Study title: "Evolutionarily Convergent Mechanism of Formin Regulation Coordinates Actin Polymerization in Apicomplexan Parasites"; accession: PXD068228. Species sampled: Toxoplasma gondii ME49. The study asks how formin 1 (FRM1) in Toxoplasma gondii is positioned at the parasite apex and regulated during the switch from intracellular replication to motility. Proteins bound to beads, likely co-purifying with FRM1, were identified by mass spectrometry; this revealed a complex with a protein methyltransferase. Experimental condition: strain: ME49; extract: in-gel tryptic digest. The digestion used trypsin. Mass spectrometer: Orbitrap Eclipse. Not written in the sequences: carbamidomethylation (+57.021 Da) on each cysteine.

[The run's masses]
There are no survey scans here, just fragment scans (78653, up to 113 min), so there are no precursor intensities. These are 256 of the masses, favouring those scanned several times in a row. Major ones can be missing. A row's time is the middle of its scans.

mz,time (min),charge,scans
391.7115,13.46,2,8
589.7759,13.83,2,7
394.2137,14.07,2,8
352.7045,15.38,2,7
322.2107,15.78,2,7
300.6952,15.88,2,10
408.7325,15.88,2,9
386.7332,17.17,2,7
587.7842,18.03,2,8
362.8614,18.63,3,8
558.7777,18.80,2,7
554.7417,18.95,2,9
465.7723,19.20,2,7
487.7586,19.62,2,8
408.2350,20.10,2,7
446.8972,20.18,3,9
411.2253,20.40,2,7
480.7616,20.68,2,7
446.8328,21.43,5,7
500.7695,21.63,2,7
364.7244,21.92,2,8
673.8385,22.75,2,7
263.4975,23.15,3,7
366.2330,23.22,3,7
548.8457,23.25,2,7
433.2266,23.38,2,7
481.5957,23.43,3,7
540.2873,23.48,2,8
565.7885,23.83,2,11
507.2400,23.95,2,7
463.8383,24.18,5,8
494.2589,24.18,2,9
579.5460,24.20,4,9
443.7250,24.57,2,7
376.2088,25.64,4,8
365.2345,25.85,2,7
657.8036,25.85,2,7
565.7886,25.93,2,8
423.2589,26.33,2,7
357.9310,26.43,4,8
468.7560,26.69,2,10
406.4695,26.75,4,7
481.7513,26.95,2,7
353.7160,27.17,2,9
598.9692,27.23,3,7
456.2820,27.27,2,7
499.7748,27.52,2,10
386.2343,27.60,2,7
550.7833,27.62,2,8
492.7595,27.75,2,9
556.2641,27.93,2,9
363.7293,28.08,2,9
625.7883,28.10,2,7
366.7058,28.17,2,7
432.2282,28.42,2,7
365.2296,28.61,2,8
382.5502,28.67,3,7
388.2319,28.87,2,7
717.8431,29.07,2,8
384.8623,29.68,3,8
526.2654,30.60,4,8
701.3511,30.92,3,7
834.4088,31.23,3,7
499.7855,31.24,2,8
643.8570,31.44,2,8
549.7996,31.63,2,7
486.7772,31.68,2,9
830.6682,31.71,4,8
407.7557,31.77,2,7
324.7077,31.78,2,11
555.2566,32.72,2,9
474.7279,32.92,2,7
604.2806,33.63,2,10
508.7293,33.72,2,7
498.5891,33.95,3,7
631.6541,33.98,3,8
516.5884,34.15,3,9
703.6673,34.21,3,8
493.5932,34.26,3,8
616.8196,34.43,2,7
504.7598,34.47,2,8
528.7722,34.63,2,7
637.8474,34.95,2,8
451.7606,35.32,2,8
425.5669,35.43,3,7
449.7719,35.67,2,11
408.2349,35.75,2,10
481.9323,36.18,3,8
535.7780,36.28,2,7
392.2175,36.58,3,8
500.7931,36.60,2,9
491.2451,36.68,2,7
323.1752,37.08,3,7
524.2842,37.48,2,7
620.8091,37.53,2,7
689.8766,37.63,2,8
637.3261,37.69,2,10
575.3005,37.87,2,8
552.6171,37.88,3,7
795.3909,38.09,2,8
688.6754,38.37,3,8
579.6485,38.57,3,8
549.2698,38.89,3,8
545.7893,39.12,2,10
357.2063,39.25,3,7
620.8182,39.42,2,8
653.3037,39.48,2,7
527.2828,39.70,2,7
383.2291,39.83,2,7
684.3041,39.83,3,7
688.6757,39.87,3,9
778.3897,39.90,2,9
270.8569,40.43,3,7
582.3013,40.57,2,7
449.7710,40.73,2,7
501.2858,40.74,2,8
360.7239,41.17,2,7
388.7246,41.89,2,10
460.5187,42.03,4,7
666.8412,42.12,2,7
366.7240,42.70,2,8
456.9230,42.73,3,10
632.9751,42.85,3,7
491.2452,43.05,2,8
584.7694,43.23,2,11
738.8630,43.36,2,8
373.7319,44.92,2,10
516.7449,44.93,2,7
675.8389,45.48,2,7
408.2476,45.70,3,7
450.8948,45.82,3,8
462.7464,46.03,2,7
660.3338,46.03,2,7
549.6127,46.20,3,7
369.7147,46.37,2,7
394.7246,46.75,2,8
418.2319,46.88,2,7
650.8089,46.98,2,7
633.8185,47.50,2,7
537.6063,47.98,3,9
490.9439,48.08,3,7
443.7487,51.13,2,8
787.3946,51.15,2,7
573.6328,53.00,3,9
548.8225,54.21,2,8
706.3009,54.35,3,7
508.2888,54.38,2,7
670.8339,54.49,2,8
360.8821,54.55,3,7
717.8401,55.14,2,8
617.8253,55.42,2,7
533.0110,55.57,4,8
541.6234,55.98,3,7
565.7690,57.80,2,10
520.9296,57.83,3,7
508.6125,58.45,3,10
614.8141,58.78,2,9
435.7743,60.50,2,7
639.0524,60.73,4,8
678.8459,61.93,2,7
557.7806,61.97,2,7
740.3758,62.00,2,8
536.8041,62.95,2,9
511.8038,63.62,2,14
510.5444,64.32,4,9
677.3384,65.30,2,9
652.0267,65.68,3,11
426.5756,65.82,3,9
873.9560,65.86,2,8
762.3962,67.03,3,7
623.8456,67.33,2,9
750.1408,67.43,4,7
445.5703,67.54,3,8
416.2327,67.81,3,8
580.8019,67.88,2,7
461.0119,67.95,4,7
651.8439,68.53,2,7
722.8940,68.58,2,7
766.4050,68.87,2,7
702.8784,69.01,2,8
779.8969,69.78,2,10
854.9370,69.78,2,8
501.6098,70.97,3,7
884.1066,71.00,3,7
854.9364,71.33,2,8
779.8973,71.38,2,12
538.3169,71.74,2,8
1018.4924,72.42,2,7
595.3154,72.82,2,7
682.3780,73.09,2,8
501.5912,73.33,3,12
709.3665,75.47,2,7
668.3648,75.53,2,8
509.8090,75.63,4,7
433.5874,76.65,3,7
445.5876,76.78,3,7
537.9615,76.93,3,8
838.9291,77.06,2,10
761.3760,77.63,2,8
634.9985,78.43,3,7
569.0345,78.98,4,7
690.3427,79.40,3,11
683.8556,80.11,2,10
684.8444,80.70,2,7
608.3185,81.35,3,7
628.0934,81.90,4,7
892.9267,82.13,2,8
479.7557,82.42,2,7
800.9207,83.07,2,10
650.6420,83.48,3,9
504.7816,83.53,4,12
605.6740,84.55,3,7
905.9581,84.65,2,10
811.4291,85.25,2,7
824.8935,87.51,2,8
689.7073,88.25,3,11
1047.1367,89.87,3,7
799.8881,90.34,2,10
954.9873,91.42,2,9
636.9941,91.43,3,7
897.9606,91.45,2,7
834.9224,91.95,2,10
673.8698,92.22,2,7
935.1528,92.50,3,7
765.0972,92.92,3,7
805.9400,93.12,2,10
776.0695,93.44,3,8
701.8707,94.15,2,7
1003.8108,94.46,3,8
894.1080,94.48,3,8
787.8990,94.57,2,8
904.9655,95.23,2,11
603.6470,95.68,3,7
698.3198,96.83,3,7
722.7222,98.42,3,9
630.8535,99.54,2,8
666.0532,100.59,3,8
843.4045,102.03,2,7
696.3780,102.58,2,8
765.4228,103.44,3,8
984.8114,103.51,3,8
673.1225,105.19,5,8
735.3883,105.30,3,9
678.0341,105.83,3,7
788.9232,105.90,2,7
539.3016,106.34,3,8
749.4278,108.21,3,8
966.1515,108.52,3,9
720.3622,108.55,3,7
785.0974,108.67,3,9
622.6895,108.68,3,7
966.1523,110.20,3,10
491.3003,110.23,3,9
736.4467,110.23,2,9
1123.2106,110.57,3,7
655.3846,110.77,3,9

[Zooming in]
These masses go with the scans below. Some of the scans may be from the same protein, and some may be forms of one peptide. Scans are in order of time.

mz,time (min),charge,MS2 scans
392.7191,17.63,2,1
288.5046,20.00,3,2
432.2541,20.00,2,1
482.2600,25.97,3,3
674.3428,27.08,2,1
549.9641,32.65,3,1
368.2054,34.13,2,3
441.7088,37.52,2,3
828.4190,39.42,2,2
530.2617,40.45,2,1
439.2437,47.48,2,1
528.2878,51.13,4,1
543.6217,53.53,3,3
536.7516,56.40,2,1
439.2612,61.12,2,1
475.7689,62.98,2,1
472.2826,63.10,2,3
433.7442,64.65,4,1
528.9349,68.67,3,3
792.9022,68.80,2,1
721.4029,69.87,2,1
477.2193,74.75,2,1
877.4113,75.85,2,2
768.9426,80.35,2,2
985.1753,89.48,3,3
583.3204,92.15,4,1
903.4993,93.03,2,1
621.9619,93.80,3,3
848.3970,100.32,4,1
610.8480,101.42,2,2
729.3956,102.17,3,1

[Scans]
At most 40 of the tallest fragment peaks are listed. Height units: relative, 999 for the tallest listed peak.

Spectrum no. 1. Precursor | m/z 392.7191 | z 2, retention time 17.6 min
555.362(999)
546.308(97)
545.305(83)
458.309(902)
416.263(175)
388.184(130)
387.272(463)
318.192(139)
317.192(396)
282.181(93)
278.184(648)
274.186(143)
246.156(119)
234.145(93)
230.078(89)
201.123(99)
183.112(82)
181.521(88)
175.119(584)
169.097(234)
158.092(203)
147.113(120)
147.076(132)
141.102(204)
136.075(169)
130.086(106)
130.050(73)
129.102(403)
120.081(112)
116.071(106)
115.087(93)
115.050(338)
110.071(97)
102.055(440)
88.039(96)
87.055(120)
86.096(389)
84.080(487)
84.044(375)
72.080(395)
ID: GGDPALVR (99%)
From: serine--tRNA ligase (TGME49_251690, A0A125YTP8)
Fragment annotation: Imm-V = 72.080, Imm-L/I = 86.096, a2 = 87.055, Imm-D = 88.039, b2 = 115.050, internal PA-CO = 141.102, y1-NH3 = 158.092, internal PA = 169.097, y1 = 175.119, b3 = 230.078, y2 = 274.186, y5++ = 278.184, internal PAL = 282.181, y3 = 387.272, y4 = 458.309, y5 = 555.362
Probable second peptide in the scan: SKGDLEEVAAR [z=3] - y2 = 246.156, y3 = 317.192, b4 = 388.184, y4 = 416.263, y5 = 545.305

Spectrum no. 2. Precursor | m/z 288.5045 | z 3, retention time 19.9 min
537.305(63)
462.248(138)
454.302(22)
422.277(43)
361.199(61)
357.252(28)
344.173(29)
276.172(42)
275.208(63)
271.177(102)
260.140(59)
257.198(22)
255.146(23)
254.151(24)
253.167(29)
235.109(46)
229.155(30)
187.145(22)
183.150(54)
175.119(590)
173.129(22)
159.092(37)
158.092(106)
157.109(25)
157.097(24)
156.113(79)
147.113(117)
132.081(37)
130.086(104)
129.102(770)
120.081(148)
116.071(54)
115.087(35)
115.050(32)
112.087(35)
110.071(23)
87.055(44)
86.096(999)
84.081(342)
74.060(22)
ID: LGGVDFKK (95%)
From: serine--tRNA ligase (TGME49_251690, A0A125YTP8)
Fragment annotation: y1++ = 74.060, Imm-K-NH3 = 84.081, Imm-L/I = 86.096, Imm-F = 120.081, y1-H2O = 129.102, y1-NH3 = 130.086, y1 = 147.113, y2-H2O = 257.198, y2 = 275.208, y3 = 422.277, y4 = 537.305

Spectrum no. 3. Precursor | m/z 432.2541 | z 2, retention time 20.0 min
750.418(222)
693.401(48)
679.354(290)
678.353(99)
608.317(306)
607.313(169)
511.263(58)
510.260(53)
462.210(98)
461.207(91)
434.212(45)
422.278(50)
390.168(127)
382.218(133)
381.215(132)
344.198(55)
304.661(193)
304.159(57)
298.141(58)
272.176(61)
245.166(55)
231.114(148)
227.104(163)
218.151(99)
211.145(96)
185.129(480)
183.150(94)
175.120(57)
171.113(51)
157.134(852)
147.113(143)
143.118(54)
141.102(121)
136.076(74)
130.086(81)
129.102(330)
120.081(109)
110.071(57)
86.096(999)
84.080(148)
ID: LGGVDFKK (99%)
From: serine--tRNA ligase (TGME49_251690, A0A125YTP8)
Fragment annotation: Imm-K-NH3 = 84.080, Imm-L/I = 86.096, Imm-F = 120.081, y1-H2O = 129.102, y1-NH3 = 130.086, a2 = 143.118, y1 = 147.113, b2 = 171.113, y3 = 422.278, y6 = 693.401, y7 = 750.418

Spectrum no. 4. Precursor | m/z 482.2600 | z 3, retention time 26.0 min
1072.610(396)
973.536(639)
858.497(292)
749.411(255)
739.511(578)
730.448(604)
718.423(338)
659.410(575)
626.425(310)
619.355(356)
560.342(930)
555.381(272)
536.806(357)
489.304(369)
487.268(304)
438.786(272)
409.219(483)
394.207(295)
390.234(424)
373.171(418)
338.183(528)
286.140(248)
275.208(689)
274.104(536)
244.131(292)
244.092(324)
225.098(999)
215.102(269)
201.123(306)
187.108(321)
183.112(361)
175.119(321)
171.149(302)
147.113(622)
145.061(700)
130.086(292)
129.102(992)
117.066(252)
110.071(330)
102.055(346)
ID: SGEVVDQAVAVDKK (99%)
From: serine--tRNA ligase (TGME49_251690, A0A125YTP8)
Fragment annotation: Imm-E = 102.055, a2 = 117.066, y1-H2O = 129.102, y1-NH3 = 130.086, b2 = 145.061, y1 = 147.113, y3-NH3++ = 187.108, internal VD = 215.102, internal DQ = 244.092, internal DK = 244.131, b3 = 274.104, y2 = 275.208, internal GEV = 286.140, b4 = 373.171, y3 = 390.234, y9++ = 487.268, y4 = 489.304, y10++ = 536.806, y5 = 560.342, y6 = 659.410, y7 = 730.448, y8 = 858.497, y9 = 973.536, y10 = 1072.610

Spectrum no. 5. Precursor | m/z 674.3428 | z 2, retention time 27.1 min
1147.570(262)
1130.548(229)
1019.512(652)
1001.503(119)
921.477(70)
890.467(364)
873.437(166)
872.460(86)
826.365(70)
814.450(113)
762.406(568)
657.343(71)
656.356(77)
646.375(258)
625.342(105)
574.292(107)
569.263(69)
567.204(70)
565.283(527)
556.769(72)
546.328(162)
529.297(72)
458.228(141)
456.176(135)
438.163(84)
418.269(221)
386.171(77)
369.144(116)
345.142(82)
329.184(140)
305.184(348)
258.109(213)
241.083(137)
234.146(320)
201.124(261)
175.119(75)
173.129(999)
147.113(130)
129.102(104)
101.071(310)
ID: SLQEQSEQLASK (99%)
From: 6,7-dihydropteridine reductase (TGME49_285750, S8F5I5)
Fragment annotation: Imm-Q = 101.071, y1-H2O = 129.102, y1 = 147.113, a2 = 173.129, b2 = 201.124, y2 = 234.146, internal QE = 258.109, y3 = 305.184, b3 = 329.184, internal EQS = 345.142, internal QEQ = 386.171, y4 = 418.269, b4 = 458.228, y5-NH3 = 529.297, y5 = 546.328, y10-H2O++ = 565.283, b5-NH3 = 569.263, y10++ = 574.292, y7 = 762.406, y8-H2O = 872.460, y8-NH3 = 873.437, y8 = 890.467, y9-H2O = 1001.503, y9 = 1019.512, y10-NH3 = 1130.548, y10 = 1147.570

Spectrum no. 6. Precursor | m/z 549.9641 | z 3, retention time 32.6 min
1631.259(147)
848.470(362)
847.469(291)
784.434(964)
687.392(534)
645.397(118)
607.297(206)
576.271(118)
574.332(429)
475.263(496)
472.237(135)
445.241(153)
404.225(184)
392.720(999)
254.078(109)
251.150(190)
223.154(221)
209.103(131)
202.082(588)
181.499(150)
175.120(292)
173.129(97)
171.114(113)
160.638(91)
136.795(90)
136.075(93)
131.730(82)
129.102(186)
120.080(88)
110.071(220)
ID: AHVHMLNGTLVATQR (90%)
From: serine--tRNA ligase (TGME49_251690, A0A125YTP8)
Fragment annotation: Imm-H = 110.071, y1 = 175.120, b2 = 209.103, y3 = 404.225, b9-H2O++ = 472.237, y4 = 475.263, y5 = 574.332, b5 = 576.271

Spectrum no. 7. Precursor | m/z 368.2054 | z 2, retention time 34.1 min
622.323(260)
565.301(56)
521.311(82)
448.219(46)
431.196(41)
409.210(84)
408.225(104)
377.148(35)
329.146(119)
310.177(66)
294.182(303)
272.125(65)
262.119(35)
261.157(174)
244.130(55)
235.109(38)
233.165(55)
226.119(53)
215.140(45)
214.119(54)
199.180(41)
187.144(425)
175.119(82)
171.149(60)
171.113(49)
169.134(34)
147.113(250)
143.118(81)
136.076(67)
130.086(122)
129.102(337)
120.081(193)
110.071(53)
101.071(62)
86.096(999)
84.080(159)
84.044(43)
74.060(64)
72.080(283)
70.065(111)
Compared with scan 2, the neutral mass is about 128.10 Da lighter. Recurring here: that scan's y1. Moved by the same mass: that scan's y3 to 294.182 (y2 here), y4 to 409.210 (y3 here).
ID: LGGVDFK (99%)
From: serine--tRNA ligase (TGME49_251690, A0A125YTP8)
Fragment annotation: Imm-V = 72.080, Imm-K-NH3 = 84.080, Imm-L/I = 86.096, Imm-F = 120.081, y1-H2O = 129.102, y1-NH3 = 130.086, a2 = 143.118, y1 = 147.113, b2 = 171.113, internal GGV = 214.119, internal GVD = 272.125, y2 = 294.182, internal GGVD = 329.146, y3 = 409.210, y5 = 565.301, y6 = 622.323

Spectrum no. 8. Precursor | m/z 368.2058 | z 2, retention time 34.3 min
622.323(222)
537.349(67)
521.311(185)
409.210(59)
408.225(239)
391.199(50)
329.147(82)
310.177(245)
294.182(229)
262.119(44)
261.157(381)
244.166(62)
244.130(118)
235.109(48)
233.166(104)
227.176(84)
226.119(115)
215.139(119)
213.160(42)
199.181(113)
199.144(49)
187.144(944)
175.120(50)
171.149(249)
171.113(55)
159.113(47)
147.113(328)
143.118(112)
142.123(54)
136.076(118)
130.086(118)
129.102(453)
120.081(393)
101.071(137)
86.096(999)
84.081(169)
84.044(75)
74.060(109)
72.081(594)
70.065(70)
The same precursor as scan 7 and at about the same time. Shared peaks include that scan's b2, y1, y2, y3 and y6.
ID: LGGVDFK (99%)
From: serine--tRNA ligase (TGME49_251690, A0A125YTP8)
Fragment annotation: Imm-V = 72.081, Imm-K-NH3 = 84.081, Imm-L/I = 86.096, Imm-F = 120.081, y1-H2O = 129.102, y1-NH3 = 130.086, a2 = 143.118, y1 = 147.113, b2 = 171.113, y2 = 294.182, internal GGVD = 329.147, y3-H2O = 391.199, y3 = 409.210, y6 = 622.323

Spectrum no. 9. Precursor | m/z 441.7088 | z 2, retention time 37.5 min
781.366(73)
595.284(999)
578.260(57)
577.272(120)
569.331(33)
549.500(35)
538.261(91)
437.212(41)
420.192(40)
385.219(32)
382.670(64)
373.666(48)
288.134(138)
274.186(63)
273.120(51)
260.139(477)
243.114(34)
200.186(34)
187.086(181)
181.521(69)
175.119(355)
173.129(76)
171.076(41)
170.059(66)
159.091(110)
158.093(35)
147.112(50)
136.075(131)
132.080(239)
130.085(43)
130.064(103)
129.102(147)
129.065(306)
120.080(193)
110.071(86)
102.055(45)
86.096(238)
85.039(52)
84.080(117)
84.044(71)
ID: TWGTFDR (99%)
From: serine--tRNA ligase (TGME49_251690, A0A125YTP8)
Fragment annotation: Imm-F = 120.080, y1-NH3 = 158.093, Imm-W = 159.091, y1 = 175.119, a2 = 260.139, y2-NH3 = 273.120, b2 = 288.134, y6-NH3++ = 382.670, y3 = 437.212, y4 = 538.261, y5-H2O = 577.272, y5-NH3 = 578.260, y5 = 595.284, y6 = 781.366

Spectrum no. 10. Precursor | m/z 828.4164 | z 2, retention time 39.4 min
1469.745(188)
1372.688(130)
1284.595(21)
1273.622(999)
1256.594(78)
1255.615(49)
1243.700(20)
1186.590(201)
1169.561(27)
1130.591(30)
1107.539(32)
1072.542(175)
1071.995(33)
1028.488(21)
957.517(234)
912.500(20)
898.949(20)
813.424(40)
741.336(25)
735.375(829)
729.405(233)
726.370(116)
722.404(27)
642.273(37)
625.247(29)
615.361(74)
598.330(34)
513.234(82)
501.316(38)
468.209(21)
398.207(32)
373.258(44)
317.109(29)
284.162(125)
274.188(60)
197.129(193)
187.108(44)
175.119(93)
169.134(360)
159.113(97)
ID: SVPVSNDEVNNQVVR (90%)
From: serine--tRNA ligase (TGME49_251690, A0A125YTP8)
Fragment annotation: a2 = 159.113, internal VP-CO = 169.134, y1 = 175.119, b2 = 187.108, internal VP = 197.129, y2 = 274.188, b3 = 284.162, internal SND = 317.109, y3 = 373.258, internal PVSN = 398.207, y4 = 501.316, internal PVSND = 513.234, y5-NH3 = 598.330, y5 = 615.361, internal PVSNDE = 642.273, y13-H2O++ = 726.370, y6 = 729.405, y13++ = 735.375, y8 = 957.517, y9 = 1072.542, y10-NH3 = 1169.561, y10 = 1186.590, y11-H2O = 1255.615, y11-NH3 = 1256.594, y11 = 1273.622, y12 = 1372.688, y13 = 1469.745

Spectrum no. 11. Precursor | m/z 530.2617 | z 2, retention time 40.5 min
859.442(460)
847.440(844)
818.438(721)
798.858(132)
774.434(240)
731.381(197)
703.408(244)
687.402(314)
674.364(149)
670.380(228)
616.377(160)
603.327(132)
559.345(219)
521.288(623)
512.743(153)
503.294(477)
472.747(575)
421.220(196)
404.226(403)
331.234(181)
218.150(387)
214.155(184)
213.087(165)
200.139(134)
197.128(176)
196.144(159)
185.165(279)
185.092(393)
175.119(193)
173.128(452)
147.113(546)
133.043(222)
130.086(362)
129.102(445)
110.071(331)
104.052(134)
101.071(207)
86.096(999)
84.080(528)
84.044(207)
ID: DPCQDLLAK (99%)
From: serine--tRNA ligase (TGME49_251690, A0A125YTP8)
Fragment annotation: Imm-Q-NH3 = 84.044, Imm-K-NH3 = 84.080, Imm-L/I = 86.096, Imm-Q = 101.071, y1-H2O = 129.102, y1-NH3 = 130.086, Imm-C(cam) = 133.043, y1 = 147.113, a2 = 185.092, y2-H2O = 200.139, b2 = 213.087, y2 = 218.150, y3 = 331.234, y8++ = 472.747, y5 = 559.345, y6-NH3 = 670.380, y6 = 687.402, y7 = 847.440

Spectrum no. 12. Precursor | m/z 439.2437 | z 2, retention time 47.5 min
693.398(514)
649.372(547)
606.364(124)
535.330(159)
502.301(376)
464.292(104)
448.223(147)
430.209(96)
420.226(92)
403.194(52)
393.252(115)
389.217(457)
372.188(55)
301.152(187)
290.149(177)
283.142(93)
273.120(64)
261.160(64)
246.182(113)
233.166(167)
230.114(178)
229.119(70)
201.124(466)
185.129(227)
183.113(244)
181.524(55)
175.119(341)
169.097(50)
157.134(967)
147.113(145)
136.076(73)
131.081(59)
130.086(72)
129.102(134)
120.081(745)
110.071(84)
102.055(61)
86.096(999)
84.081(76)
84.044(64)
ID: EVFLVDR (99%)
From: Sec1 family protein (TGME49_271060, A0A125YXG7)
Fragment annotation: Imm-E-H2O = 84.044, Imm-L/I = 86.096, a1 = 102.055, Imm-F = 120.081, y1 = 175.119, a2 = 201.124, b2 = 229.119, internal FL-CO = 233.166, internal FL = 261.160, y2-NH3 = 273.120, y2 = 290.149, y3-NH3 = 372.188, y3 = 389.217, y4 = 502.301, y5 = 649.372

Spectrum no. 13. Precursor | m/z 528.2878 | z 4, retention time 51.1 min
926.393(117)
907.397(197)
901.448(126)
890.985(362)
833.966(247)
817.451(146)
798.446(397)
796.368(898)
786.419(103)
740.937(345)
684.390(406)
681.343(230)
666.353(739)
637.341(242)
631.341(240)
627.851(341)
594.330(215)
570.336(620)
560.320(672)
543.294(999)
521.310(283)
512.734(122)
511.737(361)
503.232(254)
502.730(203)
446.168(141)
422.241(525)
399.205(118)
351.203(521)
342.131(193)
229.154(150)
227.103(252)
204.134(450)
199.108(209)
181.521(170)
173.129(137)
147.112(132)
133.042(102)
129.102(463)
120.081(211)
ID: LSENADLLDKRPQTSLPGR (99%)
From: Sec1 family protein (TGME49_271060, A0A125YXG7)
Fragment annotation: a2 = 173.129, y10++ = 570.336, y16+++ = 594.330, y11++ = 627.851, y17+++ = 637.341, y18+++ = 666.353, y12++ = 684.390, y13++ = 740.937, y14++ = 798.446, y15++ = 833.966, y16++ = 890.985

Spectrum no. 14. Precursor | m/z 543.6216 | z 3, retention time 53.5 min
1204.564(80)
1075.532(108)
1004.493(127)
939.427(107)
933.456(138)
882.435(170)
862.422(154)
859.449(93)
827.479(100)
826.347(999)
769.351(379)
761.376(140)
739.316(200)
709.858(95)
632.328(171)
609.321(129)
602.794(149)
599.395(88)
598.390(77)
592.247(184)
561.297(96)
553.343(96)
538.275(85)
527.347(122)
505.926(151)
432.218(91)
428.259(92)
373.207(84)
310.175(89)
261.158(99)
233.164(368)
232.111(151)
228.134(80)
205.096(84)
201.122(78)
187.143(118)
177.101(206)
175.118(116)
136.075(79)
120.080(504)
ID: LPTIEAAATEAEEKR (99%)
From: serine--tRNA ligase (TGME49_251690, A0A125YTP8)
Fragment annotation: y1 = 175.118, y14+++ = 505.926, y10++ = 538.275, y4 = 561.297, y11++ = 602.794, y5 = 632.328, y13++ = 709.858, y6 = 761.376, y7 = 862.422, y8 = 933.456, y9 = 1004.493, y10 = 1075.532, y11 = 1204.564
Probable second peptide in the scan: FLSFCGEAR [z=2] - b2 = 261.158, y4 = 432.218, y5 = 592.247, y6 = 739.316, y7 = 826.347, y8 = 939.427

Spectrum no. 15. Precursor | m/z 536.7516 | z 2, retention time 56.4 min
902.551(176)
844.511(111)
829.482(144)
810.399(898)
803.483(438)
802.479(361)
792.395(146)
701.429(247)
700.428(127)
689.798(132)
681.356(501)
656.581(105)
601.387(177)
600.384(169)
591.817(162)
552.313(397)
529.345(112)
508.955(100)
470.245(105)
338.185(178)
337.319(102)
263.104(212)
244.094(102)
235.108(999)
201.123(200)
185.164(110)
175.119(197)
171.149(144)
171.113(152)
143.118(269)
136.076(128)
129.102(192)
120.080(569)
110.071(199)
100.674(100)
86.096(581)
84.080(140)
ID: DFEETLYR (99%)
From: serine--tRNA ligase (TGME49_251690, A0A125YTP8)
Fragment annotation: Imm-L/I = 86.096, Imm-F = 120.080, Imm-Y = 136.076, y1 = 175.119, a2 = 235.108, b2 = 263.104, y2 = 338.185, y4 = 552.313, y5 = 681.356, y6-H2O = 792.395, y6 = 810.399

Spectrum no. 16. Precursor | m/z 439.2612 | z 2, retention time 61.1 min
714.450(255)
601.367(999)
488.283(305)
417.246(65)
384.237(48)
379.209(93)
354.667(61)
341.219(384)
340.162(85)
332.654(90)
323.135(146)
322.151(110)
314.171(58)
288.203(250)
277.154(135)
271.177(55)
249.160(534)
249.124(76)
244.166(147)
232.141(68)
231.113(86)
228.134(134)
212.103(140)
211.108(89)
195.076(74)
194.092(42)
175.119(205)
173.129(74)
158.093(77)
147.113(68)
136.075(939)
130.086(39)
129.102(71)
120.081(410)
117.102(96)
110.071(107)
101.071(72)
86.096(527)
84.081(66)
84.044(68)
ID: YLLAELR (99%)
From: Uncharacterized protein (TGME49_313700, S8GC10)
Fragment annotation: Imm-E-H2O = 84.044, Imm-L/I = 86.096, Imm-Y = 136.075, y1-NH3 = 158.093, y1 = 175.119, a2 = 249.160, y2-NH3 = 271.177, b2 = 277.154, y2 = 288.203, internal LAE = 314.171, y3 = 417.246, y4 = 488.283, y5 = 601.367, y6 = 714.450

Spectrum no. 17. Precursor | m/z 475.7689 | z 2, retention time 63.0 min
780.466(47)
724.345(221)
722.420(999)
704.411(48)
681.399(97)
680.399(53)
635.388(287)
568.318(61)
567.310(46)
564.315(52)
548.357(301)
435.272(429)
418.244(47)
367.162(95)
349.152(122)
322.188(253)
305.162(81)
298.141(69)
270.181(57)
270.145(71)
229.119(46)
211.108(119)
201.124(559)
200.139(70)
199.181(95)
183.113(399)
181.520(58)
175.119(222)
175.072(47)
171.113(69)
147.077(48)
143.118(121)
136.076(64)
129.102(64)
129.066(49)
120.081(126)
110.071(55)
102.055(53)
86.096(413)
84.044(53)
ID: EVSSLLFR (99%)
From: Uncharacterized protein (TGME49_313700, S8GC10)
Fragment annotation: Imm-E-H2O = 84.044, Imm-L/I = 86.096, a1 = 102.055, Imm-F = 120.081, internal SS-CO = 147.077, internal SS = 175.072, y1 = 175.119, a2 = 201.124, b2-H2O = 211.108, b2 = 229.119, b3-H2O = 298.141, y2-NH3 = 305.162, y2 = 322.188, y3-NH3 = 418.244, y3 = 435.272, y4 = 548.357, y5 = 635.388, y6-H2O = 704.411, y6 = 722.420

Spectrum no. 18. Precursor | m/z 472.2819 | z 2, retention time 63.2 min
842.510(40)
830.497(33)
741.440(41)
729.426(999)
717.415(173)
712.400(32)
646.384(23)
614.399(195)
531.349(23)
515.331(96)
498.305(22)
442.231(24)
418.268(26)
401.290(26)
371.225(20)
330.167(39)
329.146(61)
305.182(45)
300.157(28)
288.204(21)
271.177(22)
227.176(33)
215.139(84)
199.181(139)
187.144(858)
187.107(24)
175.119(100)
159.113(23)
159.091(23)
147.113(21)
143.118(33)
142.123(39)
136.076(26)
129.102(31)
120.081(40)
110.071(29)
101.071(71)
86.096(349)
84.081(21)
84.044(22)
ID: TIDVNLLR (99%)
From: serine--tRNA ligase (TGME49_251690, A0A125YTP8)
Fragment annotation: Imm-L/I = 86.096, y1 = 175.119, a2 = 187.144, b2 = 215.139, y2-NH3 = 271.177, y2 = 288.204, internal DVN = 329.146, b3 = 330.167, y3 = 401.290, internal IDVN = 442.231, y4-NH3 = 498.305, y4 = 515.331, y5 = 614.399, y6-NH3 = 712.400, y6 = 729.426, y7 = 842.510
Probable second peptide in the scan: LIADLIGTK [z=2] - y1 = 147.113, b2 = 227.176, y3 = 305.182, y4 = 418.268, y5 = 531.349, y7 = 717.415, y8 = 830.497

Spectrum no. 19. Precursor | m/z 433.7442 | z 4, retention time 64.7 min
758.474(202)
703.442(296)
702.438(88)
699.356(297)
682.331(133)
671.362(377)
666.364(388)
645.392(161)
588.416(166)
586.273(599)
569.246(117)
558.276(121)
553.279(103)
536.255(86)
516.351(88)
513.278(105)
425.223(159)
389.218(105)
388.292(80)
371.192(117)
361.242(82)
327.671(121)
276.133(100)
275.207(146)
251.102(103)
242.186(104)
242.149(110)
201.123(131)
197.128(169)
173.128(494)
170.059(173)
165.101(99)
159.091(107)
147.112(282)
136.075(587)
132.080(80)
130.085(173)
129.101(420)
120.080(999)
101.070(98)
ID: WRENLFQLEQLKK (99%)
From: serine--tRNA ligase (TGME49_251690, A0A125YTP8)
Fragment annotation: Imm-Q = 101.070, Imm-F = 120.080, y1-H2O = 129.101, y1-NH3 = 130.085, y1 = 147.112, Imm-W = 159.091, internal QL = 242.149, internal LK = 242.186, y2 = 275.207, internal FQ = 276.133, internal QLE = 371.192, y3 = 388.292, internal LFQ = 389.218, internal RENL = 513.278, y4 = 516.351, a4 = 558.276, b4-NH3 = 569.246, b4 = 586.273, y5 = 645.392, a5 = 671.362, b5-NH3 = 682.331, b5 = 699.356, y6 = 758.474

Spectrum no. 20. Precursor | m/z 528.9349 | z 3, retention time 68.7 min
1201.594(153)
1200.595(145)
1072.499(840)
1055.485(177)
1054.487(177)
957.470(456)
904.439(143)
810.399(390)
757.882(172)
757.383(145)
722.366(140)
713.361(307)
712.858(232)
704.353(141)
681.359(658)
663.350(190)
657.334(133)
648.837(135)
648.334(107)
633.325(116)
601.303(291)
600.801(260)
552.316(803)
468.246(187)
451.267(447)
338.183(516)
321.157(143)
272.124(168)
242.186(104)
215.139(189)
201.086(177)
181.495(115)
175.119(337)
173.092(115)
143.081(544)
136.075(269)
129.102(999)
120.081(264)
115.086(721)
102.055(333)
Compared with scan 15, the neutral mass is about 512.29 Da heavier. Shared peaks include scan 15's y1, y2, y4, y5 and y6.
ID: AAELKDFEETLYR (99%)
From: serine--tRNA ligase (TGME49_251690, A0A125YTP8)
Fragment annotation: Imm-E = 102.055, a2 = 115.086, Imm-F = 120.081, Imm-Y = 136.075, b2 = 143.081, internal AE-CO = 173.092, y1 = 175.119, internal AE = 201.086, internal TL = 215.139, internal LK = 242.186, b3 = 272.124, y2-NH3 = 321.157, y2 = 338.183, y3 = 451.267, y4 = 552.316, y9++ = 600.801, y9++ 13C = 601.303, y10-H2O++ = 648.334, y10-NH3++ = 648.837, y10++ = 657.334, y5-H2O = 663.350, y5 = 681.359, y11-H2O++ = 712.858, y11-H2O++ 13C = 713.361, y12++ = 757.383, y12++ 13C = 757.882, y6 = 810.399, b8 = 904.439, y7 = 957.470, y8-H2O = 1054.487, y8-H2O 13C = 1055.485, y8 = 1072.499, y9 = 1200.595, y9 13C = 1201.594

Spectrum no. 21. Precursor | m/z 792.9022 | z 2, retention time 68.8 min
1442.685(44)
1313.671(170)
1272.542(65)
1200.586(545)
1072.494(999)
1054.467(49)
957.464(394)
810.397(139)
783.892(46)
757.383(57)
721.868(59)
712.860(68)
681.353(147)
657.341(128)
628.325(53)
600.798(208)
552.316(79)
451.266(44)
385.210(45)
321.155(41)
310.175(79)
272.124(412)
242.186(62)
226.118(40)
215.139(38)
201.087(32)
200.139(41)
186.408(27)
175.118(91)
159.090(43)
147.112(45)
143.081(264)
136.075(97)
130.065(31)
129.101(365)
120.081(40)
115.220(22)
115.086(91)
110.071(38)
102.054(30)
The same neutral mass as scan 20, in a different charge state and at about the same time. Shared peaks include scan 20's y5, y6, y7, y8, y9, y9++, y10++ and y12++.
ID: AAELKDFEETLYR (99%)
From: serine--tRNA ligase (TGME49_251690, A0A125YTP8)
Fragment annotation: Imm-E = 102.054, a2 = 115.086, Imm-F = 120.081, Imm-Y = 136.075, b2 = 143.081, y1 = 175.118, internal AE = 201.087, internal TL = 215.139, internal LK = 242.186, b3 = 272.124, y2-NH3 = 321.155, b4 = 385.210, y3 = 451.266, y4 = 552.316, y9++ = 600.798, b6 = 628.325, y10++ = 657.341, y5 = 681.353, y11-H2O++ = 712.860, y11++ = 721.868, y12++ = 757.383, parent-H2O++ = 783.892, y6 = 810.397, y7 = 957.464, y8-H2O = 1054.467, y8 = 1072.494, y9 = 1200.586, y10 = 1313.671

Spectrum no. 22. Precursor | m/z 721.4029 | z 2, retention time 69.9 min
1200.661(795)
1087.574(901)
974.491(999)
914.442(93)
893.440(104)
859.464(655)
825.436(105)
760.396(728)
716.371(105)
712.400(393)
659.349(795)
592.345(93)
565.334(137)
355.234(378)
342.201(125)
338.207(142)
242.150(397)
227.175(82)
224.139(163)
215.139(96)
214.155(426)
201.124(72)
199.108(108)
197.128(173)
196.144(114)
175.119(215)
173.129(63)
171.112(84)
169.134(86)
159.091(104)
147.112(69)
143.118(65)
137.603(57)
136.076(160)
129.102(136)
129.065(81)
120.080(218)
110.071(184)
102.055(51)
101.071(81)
ID: QLLLDVTPATAGSR (99%)
From: Uncharacterized protein (TGME49_313700, S8GC10)
Fragment annotation: a1 = 101.071, internal AG = 129.065, internal TP-CO = 171.112, internal VT-CO = 173.129, y1 = 175.119, internal TP = 199.108, internal VT = 201.124, a2 = 214.155, b2-H2O = 224.139, internal LL = 227.175, b2 = 242.150, b3-NH3 = 338.207, internal LLD = 342.201, b3 = 355.234, b5-H2O = 565.334, y7 = 659.349, parent-H2O++ = 712.400, y8 = 760.396, y9 = 859.464, y10 = 974.491, y11 = 1087.574, y12 = 1200.661

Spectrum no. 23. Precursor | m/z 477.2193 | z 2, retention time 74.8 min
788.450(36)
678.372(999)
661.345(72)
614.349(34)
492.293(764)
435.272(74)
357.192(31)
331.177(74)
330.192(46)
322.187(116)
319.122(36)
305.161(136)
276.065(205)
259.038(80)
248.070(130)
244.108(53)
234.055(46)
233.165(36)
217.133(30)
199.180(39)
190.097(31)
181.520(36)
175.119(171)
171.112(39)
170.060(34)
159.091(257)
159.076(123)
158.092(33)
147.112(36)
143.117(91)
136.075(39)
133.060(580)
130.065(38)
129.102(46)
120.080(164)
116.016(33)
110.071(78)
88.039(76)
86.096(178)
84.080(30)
ID: DCWGIFR (99%)
From: serine--tRNA ligase (TGME49_251690, A0A125YTP8)
Fragment annotation: Imm-L/I = 86.096, a1 = 88.039, Imm-F = 120.080, internal GI-CO = 143.117, y1-NH3 = 158.092, Imm-W = 159.091, internal GI = 171.112, y1 = 175.119, internal WG = 244.108, a2 = 248.070, b2 = 276.065, y2-NH3 = 305.161, y2 = 322.187, y5-NH3++ = 331.177, internal WGI = 357.192, y3 = 435.272, y4 = 492.293, y5-NH3 = 661.345, y5 = 678.372

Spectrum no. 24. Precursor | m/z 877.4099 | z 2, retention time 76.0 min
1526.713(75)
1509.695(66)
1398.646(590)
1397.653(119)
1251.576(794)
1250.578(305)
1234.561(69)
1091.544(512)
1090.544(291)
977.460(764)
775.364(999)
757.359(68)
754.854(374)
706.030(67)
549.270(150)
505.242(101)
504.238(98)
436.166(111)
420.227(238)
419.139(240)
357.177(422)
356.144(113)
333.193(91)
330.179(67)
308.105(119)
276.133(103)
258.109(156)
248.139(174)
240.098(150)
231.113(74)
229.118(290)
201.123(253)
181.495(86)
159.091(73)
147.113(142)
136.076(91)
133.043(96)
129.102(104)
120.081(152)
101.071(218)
ID: VEQFCITTPEESWK (99%)
From: serine--tRNA ligase (TGME49_251690, A0A125YTP8)
Fragment annotation: Imm-Q = 101.071, Imm-F = 120.081, y1-H2O = 129.102, Imm-C(cam) = 133.043, y1 = 147.113, Imm-W = 159.091, a2 = 201.123, b2 = 229.118, internal EQ-H2O = 240.098, internal QF-CO = 248.139, internal EQ = 258.109, internal QF = 276.133, internal FC = 308.105, y2 = 333.193, internal PEE = 356.144, b3 = 357.177, y3 = 420.227, internal QFC = 436.166, y4 = 549.270, y12-NH3++ = 754.854, y6-H2O = 757.359, y6 = 775.364, y8 = 977.460, y9 = 1090.544, y10 = 1250.578, y11 = 1397.653

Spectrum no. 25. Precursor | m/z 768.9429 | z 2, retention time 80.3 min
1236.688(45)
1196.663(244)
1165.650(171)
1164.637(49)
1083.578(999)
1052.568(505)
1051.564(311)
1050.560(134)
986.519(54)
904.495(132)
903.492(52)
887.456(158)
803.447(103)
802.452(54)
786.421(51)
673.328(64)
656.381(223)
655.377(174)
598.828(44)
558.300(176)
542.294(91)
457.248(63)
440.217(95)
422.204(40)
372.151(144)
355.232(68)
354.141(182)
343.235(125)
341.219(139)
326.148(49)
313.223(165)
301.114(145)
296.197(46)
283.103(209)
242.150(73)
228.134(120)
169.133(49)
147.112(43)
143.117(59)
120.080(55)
ID: VAGILPVTLDTPANR (99%)
From: 6,7-dihydropteridine reductase (TGME49_285750, S8F5I5)
Fragment annotation: a2 = 143.117, b3 = 228.134, internal AGI = 242.150, a4 = 313.223, b4 = 341.219, internal AGIL = 355.232, y4 = 457.248, y10++ = 542.294, y5 = 558.300, y11++ = 598.828, y12++ = 655.377, y6 = 673.328, y8 = 887.456, y9 = 986.519, y10 = 1083.578, y11 = 1196.663

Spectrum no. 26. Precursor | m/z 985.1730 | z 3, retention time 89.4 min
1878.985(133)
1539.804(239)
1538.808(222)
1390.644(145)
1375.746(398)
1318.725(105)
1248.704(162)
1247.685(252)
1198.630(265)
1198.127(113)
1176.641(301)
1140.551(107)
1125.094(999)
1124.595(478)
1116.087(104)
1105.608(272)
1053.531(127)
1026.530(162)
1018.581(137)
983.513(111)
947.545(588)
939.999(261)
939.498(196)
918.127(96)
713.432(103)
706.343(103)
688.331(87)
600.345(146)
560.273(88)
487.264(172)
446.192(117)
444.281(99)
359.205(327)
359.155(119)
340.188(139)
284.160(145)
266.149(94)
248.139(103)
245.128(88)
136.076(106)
ID: LSTEQFPVSSPLEYGAAASAPHLLQPSR (99%)
From: Sec1 family protein (TGME49_271060, A0A125YXG7)
Fragment annotation: Imm-Y = 136.076, internal FP = 245.128, b3-H2O = 284.160, internal PLE = 340.188, internal TEQ = 359.155, y3 = 359.205, internal STEQ = 446.192, y4 = 487.264, internal PLEYG = 560.273, y5 = 600.345, b6-H2O = 688.331, b6 = 706.343, y6 = 713.432, y18++ = 939.498, y18++ 13C = 939.999, y8 = 947.545, y9 = 1018.581, y20++ = 1026.530, y10 = 1105.608, y22-NH3++ = 1116.087, y22++ = 1124.595, y22++ 13C = 1125.094, y11 = 1176.641, y23++ = 1198.127, y23++ 13C = 1198.630, y12 = 1247.685, y13 = 1318.725, y14 = 1375.746, y15 = 1538.808, y15 13C = 1539.804

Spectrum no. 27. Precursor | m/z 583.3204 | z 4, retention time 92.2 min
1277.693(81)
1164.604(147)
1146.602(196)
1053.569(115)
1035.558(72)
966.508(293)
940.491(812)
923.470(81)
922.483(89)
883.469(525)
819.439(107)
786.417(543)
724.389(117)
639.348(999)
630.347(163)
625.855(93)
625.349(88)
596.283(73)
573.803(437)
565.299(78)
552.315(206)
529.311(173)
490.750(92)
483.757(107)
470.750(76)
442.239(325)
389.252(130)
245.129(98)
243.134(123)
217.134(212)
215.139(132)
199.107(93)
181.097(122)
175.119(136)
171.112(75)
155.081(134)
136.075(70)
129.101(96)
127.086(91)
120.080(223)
ID: LEKPHDVFPTIIGPFSYTLR (99%)
From: Uncharacterized protein (TGME49_313700, S8GC10)
Fragment annotation: Imm-F = 120.080, internal GP-CO = 127.086, Imm-Y = 136.075, internal GP = 155.081, internal IG = 171.112, y1 = 175.119, internal PT-H2O = 181.097, internal PT = 199.107, a2 = 215.139, internal FP-CO = 217.134, b2 = 243.134, internal FP = 245.129, y3 = 389.252, y7++ = 442.239, y8++ = 470.750, b8++ = 483.757, y4 = 552.315, b10-H2O++ = 573.803, internal PHDVF = 596.283, y11-H2O++ = 625.349, y11-H2O++ 13C = 625.855, b11-H2O++ = 630.347, y5 = 639.348, y6 = 786.417, b7 = 819.439, y7 = 883.469, y8-H2O = 922.483, y8-NH3 = 923.470, y8 = 940.491, b8 = 966.508, y9-H2O = 1035.558, y9 = 1053.569, b10-H2O = 1146.602, b10 = 1164.604, b11 = 1277.693

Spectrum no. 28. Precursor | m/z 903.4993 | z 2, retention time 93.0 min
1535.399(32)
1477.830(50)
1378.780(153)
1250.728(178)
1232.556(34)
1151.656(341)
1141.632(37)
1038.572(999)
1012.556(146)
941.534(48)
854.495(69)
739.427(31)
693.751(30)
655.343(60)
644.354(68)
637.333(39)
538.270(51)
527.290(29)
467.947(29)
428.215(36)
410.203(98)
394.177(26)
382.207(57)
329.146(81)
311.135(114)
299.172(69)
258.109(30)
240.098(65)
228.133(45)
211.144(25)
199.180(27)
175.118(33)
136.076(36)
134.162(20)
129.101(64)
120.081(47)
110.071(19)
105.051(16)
ID: EQAVQVLPSPLPVSWR (99%)
From: Sec1 family protein (TGME49_271060, A0A125YXG7)
Fragment annotation: y1 = 175.118, internal LP = 211.144, internal VQ = 228.133, b2-H2O = 240.098, b2 = 258.109, internal QAV = 299.172, b3-H2O = 311.135, b3 = 329.146, b4-H2O = 410.203, b4 = 428.215, b5-H2O = 538.270, b6-H2O = 637.333, y5 = 644.354, b6 = 655.343, y13++ = 739.427, y7 = 854.495, y8 = 941.534, y9 = 1038.572, y10 = 1151.656, y11 = 1250.728, y12 = 1378.780

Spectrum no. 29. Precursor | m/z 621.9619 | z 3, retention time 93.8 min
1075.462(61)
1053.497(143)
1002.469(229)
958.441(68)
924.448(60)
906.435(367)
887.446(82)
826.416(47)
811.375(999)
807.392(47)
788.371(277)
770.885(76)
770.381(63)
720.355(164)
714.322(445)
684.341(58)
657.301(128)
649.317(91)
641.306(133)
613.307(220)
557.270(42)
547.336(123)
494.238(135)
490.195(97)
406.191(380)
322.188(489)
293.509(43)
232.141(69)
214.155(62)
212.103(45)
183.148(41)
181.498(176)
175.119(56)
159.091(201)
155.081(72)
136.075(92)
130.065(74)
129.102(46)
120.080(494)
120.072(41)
ID: KYDLEAWFPGYGDFR (99%)
From: serine--tRNA ligase (TGME49_251690, A0A125YTP8)
Fragment annotation: Imm-F = 120.080, Imm-Y = 136.075, internal PG = 155.081, Imm-W = 159.091, y1 = 175.119, y2 = 322.188, y7++ = 406.191, internal PGYGD = 490.195, y4 = 494.238, b5 = 649.317, y5 = 657.301, y6 = 714.322, b6 = 720.355, y7 = 811.375, b7 = 906.435, y8 = 958.441, b8 = 1053.497
Probable second peptide in the scan: QLDVFFFDGR [z=2] - y2 = 232.141, y5 = 641.306, y6 = 788.371, y7 = 887.446, y8 = 1002.469

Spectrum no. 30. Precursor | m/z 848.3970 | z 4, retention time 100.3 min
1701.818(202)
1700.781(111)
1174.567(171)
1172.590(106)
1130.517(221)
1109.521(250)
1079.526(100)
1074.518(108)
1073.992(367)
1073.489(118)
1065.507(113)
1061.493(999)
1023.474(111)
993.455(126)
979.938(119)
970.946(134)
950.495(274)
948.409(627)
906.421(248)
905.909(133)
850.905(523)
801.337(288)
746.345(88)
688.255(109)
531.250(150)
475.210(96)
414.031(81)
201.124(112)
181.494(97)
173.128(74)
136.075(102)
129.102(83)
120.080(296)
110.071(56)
ID: DADRDDLFLIATSEQPLCSLHMNETLEEK (90%)
From: serine--tRNA ligase (TGME49_251690, A0A125YTP8)
Fragment annotation: Imm-H = 110.071, Imm-F = 120.080, y1-H2O = 129.102, internal SL-CO = 173.128, internal SL = 201.124, b9++ = 531.250, b6 = 688.255, b7 = 801.337, y14++ = 850.905, y15-NH3++ = 906.421, b8 = 948.409, y16-NH3++ = 970.946, y8 = 993.455, b9 = 1061.493, b19-H2O++ = 1065.507, y18++ = 1073.489, y9 = 1130.517, b10 = 1174.567, y14 = 1700.781

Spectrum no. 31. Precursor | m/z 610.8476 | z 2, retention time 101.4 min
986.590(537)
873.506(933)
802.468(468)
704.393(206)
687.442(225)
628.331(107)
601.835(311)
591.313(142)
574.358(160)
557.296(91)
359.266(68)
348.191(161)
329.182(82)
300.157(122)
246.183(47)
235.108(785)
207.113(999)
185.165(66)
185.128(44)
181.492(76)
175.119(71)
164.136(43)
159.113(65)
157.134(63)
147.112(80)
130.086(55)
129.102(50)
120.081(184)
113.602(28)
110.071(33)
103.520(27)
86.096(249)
ID: SFLADLSQLVK (99%)
From: Sec1 family protein (TGME49_271060, A0A125YXG7)
Fragment annotation: Imm-L/I = 86.096, Imm-F = 120.081, y1-H2O = 129.102, y1-NH3 = 130.086, y1 = 147.112, internal LA-CO = 157.134, internal LA = 185.128, a2 = 207.113, b2 = 235.108, y2 = 246.183, internal LAD = 300.157, internal LSQ = 329.182, b3 = 348.191, y3 = 359.266, y5 = 574.358, y6 = 687.442, y7 = 802.468, y8 = 873.506, y9 = 986.590

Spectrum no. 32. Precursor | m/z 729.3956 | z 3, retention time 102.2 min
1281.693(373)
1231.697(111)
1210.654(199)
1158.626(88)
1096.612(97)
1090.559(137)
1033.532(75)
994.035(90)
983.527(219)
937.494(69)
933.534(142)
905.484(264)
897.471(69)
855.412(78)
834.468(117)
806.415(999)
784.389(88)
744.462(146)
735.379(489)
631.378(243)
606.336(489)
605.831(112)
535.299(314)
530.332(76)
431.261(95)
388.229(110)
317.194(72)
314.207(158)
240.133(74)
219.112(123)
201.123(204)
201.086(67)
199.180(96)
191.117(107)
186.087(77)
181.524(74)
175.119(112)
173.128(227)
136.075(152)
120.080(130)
ID: SILLFGHSGALGGAVAEAFAAAR (99%)
From: 6,7-dihydropteridine reductase (TGME49_285750, S8F5I5)
Fragment annotation: Imm-F = 120.080, a2 = 173.128, y1 = 175.119, internal GGA = 186.087, internal AF-CO = 191.117, internal AE = 201.086, b2 = 201.123, internal AF = 219.112, b3 = 314.207, y3 = 317.194, y4 = 388.229, internal LLFG = 431.261, y5 = 535.299, b13++ = 605.831, y6 = 606.336, b6 = 631.378, y7 = 735.379, y8 = 806.415, y9 = 905.484, b10 = 983.527, y11 = 1033.532, y12 = 1090.559, b11 = 1096.612, b13 = 1210.654, b14 = 1281.693

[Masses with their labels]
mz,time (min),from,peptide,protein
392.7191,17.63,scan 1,GGDPALVR,serine--tRNA ligase (A0A125YTP8)
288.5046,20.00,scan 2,LGGVDFKK,serine--tRNA ligase (A0A125YTP8)
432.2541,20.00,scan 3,LGGVDFKK,serine--tRNA ligase (A0A125YTP8)
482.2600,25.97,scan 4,SGEVVDQAVAVDKK,serine--tRNA ligase (A0A125YTP8)
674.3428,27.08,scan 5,SLQEQSEQLASK,"6,7-dihydropteridine reductase (S8F5I5)"
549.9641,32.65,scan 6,AHVHMLNGTLVATQR,serine--tRNA ligase (A0A125YTP8)
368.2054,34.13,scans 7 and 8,LGGVDFK,serine--tRNA ligase (A0A125YTP8)
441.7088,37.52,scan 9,TWGTFDR,serine--tRNA ligase (A0A125YTP8)
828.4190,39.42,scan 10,SVPVSNDEVNNQVVR,serine--tRNA ligase (A0A125YTP8)
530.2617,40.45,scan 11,DPCQDLLAK,serine--tRNA ligase (A0A125YTP8)
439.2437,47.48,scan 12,EVFLVDR,Sec1 family protein (A0A125YXG7)
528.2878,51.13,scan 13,LSENADLLDKRPQTSLPGR,Sec1 family protein (A0A125YXG7)
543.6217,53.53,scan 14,LPTIEAAATEAEEKR,serine--tRNA ligase (A0A125YTP8)
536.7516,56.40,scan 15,DFEETLYR,serine--tRNA ligase (A0A125YTP8)
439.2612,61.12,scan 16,YLLAELR,Uncharacterized protein (S8GC10)
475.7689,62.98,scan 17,EVSSLLFR,Uncharacterized protein (S8GC10)
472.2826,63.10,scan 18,TIDVNLLR,serine--tRNA ligase (A0A125YTP8)
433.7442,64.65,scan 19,WRENLFQLEQLKK,serine--tRNA ligase (A0A125YTP8)
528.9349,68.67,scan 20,AAELKDFEETLYR,serine--tRNA ligase (A0A125YTP8)
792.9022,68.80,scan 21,AAELKDFEETLYR,serine--tRNA ligase (A0A125YTP8)
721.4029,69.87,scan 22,QLLLDVTPATAGSR,Uncharacterized protein (S8GC10)
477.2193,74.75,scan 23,DCWGIFR,serine--tRNA ligase (A0A125YTP8)
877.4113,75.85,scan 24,VEQFCITTPEESWK,serine--tRNA ligase (A0A125YTP8)
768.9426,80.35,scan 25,VAGILPVTLDTPANR,"6,7-dihydropteridine reductase (S8F5I5)"
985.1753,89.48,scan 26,LSTEQFPVSSPLEYGAAASAPHLLQPSR,Sec1 family protein (A0A125YXG7)
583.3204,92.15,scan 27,LEKPHDVFPTIIGPFSYTLR,Uncharacterized protein (S8GC10)
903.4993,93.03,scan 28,EQAVQVLPSPLPVSWR,Sec1 family protein (A0A125YXG7)
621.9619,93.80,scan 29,KYDLEAWFPGYGDFR,serine--tRNA ligase (A0A125YTP8)
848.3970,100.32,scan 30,DADRDDLFLIATSEQPLCSLHMNETLEEK,serine--tRNA ligase (A0A125YTP8)
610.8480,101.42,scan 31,SFLADLSQLVK,Sec1 family protein (A0A125YXG7)
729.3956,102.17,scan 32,SILLFGHSGALGGAVAEAFAAAR,"6,7-dihydropteridine reductase (S8F5I5)"

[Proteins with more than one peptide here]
- Scans 1, 2, 3, 4, 6, 7, 8, 9, 10, 11, 14, 15, 18, 19, 20, 21, 23, 24, 29 and 30: 17 peptides of serine--tRNA ligase (TGME49_251690, A0A125YTP8). These scans cover residues 2-9, 13-20, 29-55, 74-82, 90-104, 118-139, 159-166, 219-231, 258-286, 309-315, 322-335, 372-386 and 422-436 of its 482 residues.
- Scans 5, 25 and 32: 3 peptides of 6,7-dihydropteridine reductase (TGME49_285750, S8F5I5). These scans cover residues 128-150, 189-200 and 368-382 of its 440 residues.
- Scans 12, 13, 26, 28 and 31: 5 peptides of Sec1 family protein (TGME49_271060, A0A125YXG7). These scans cover residues 52-58, 238-256, 540-567 and 612-638 of its 648 residues.
- Scans 16, 17, 22 and 27: 4 peptides of Uncharacterized protein (TGME49_313700, S8GC10). These scans cover residues 326-339, 484-511 and 543-549 of its 583 residues.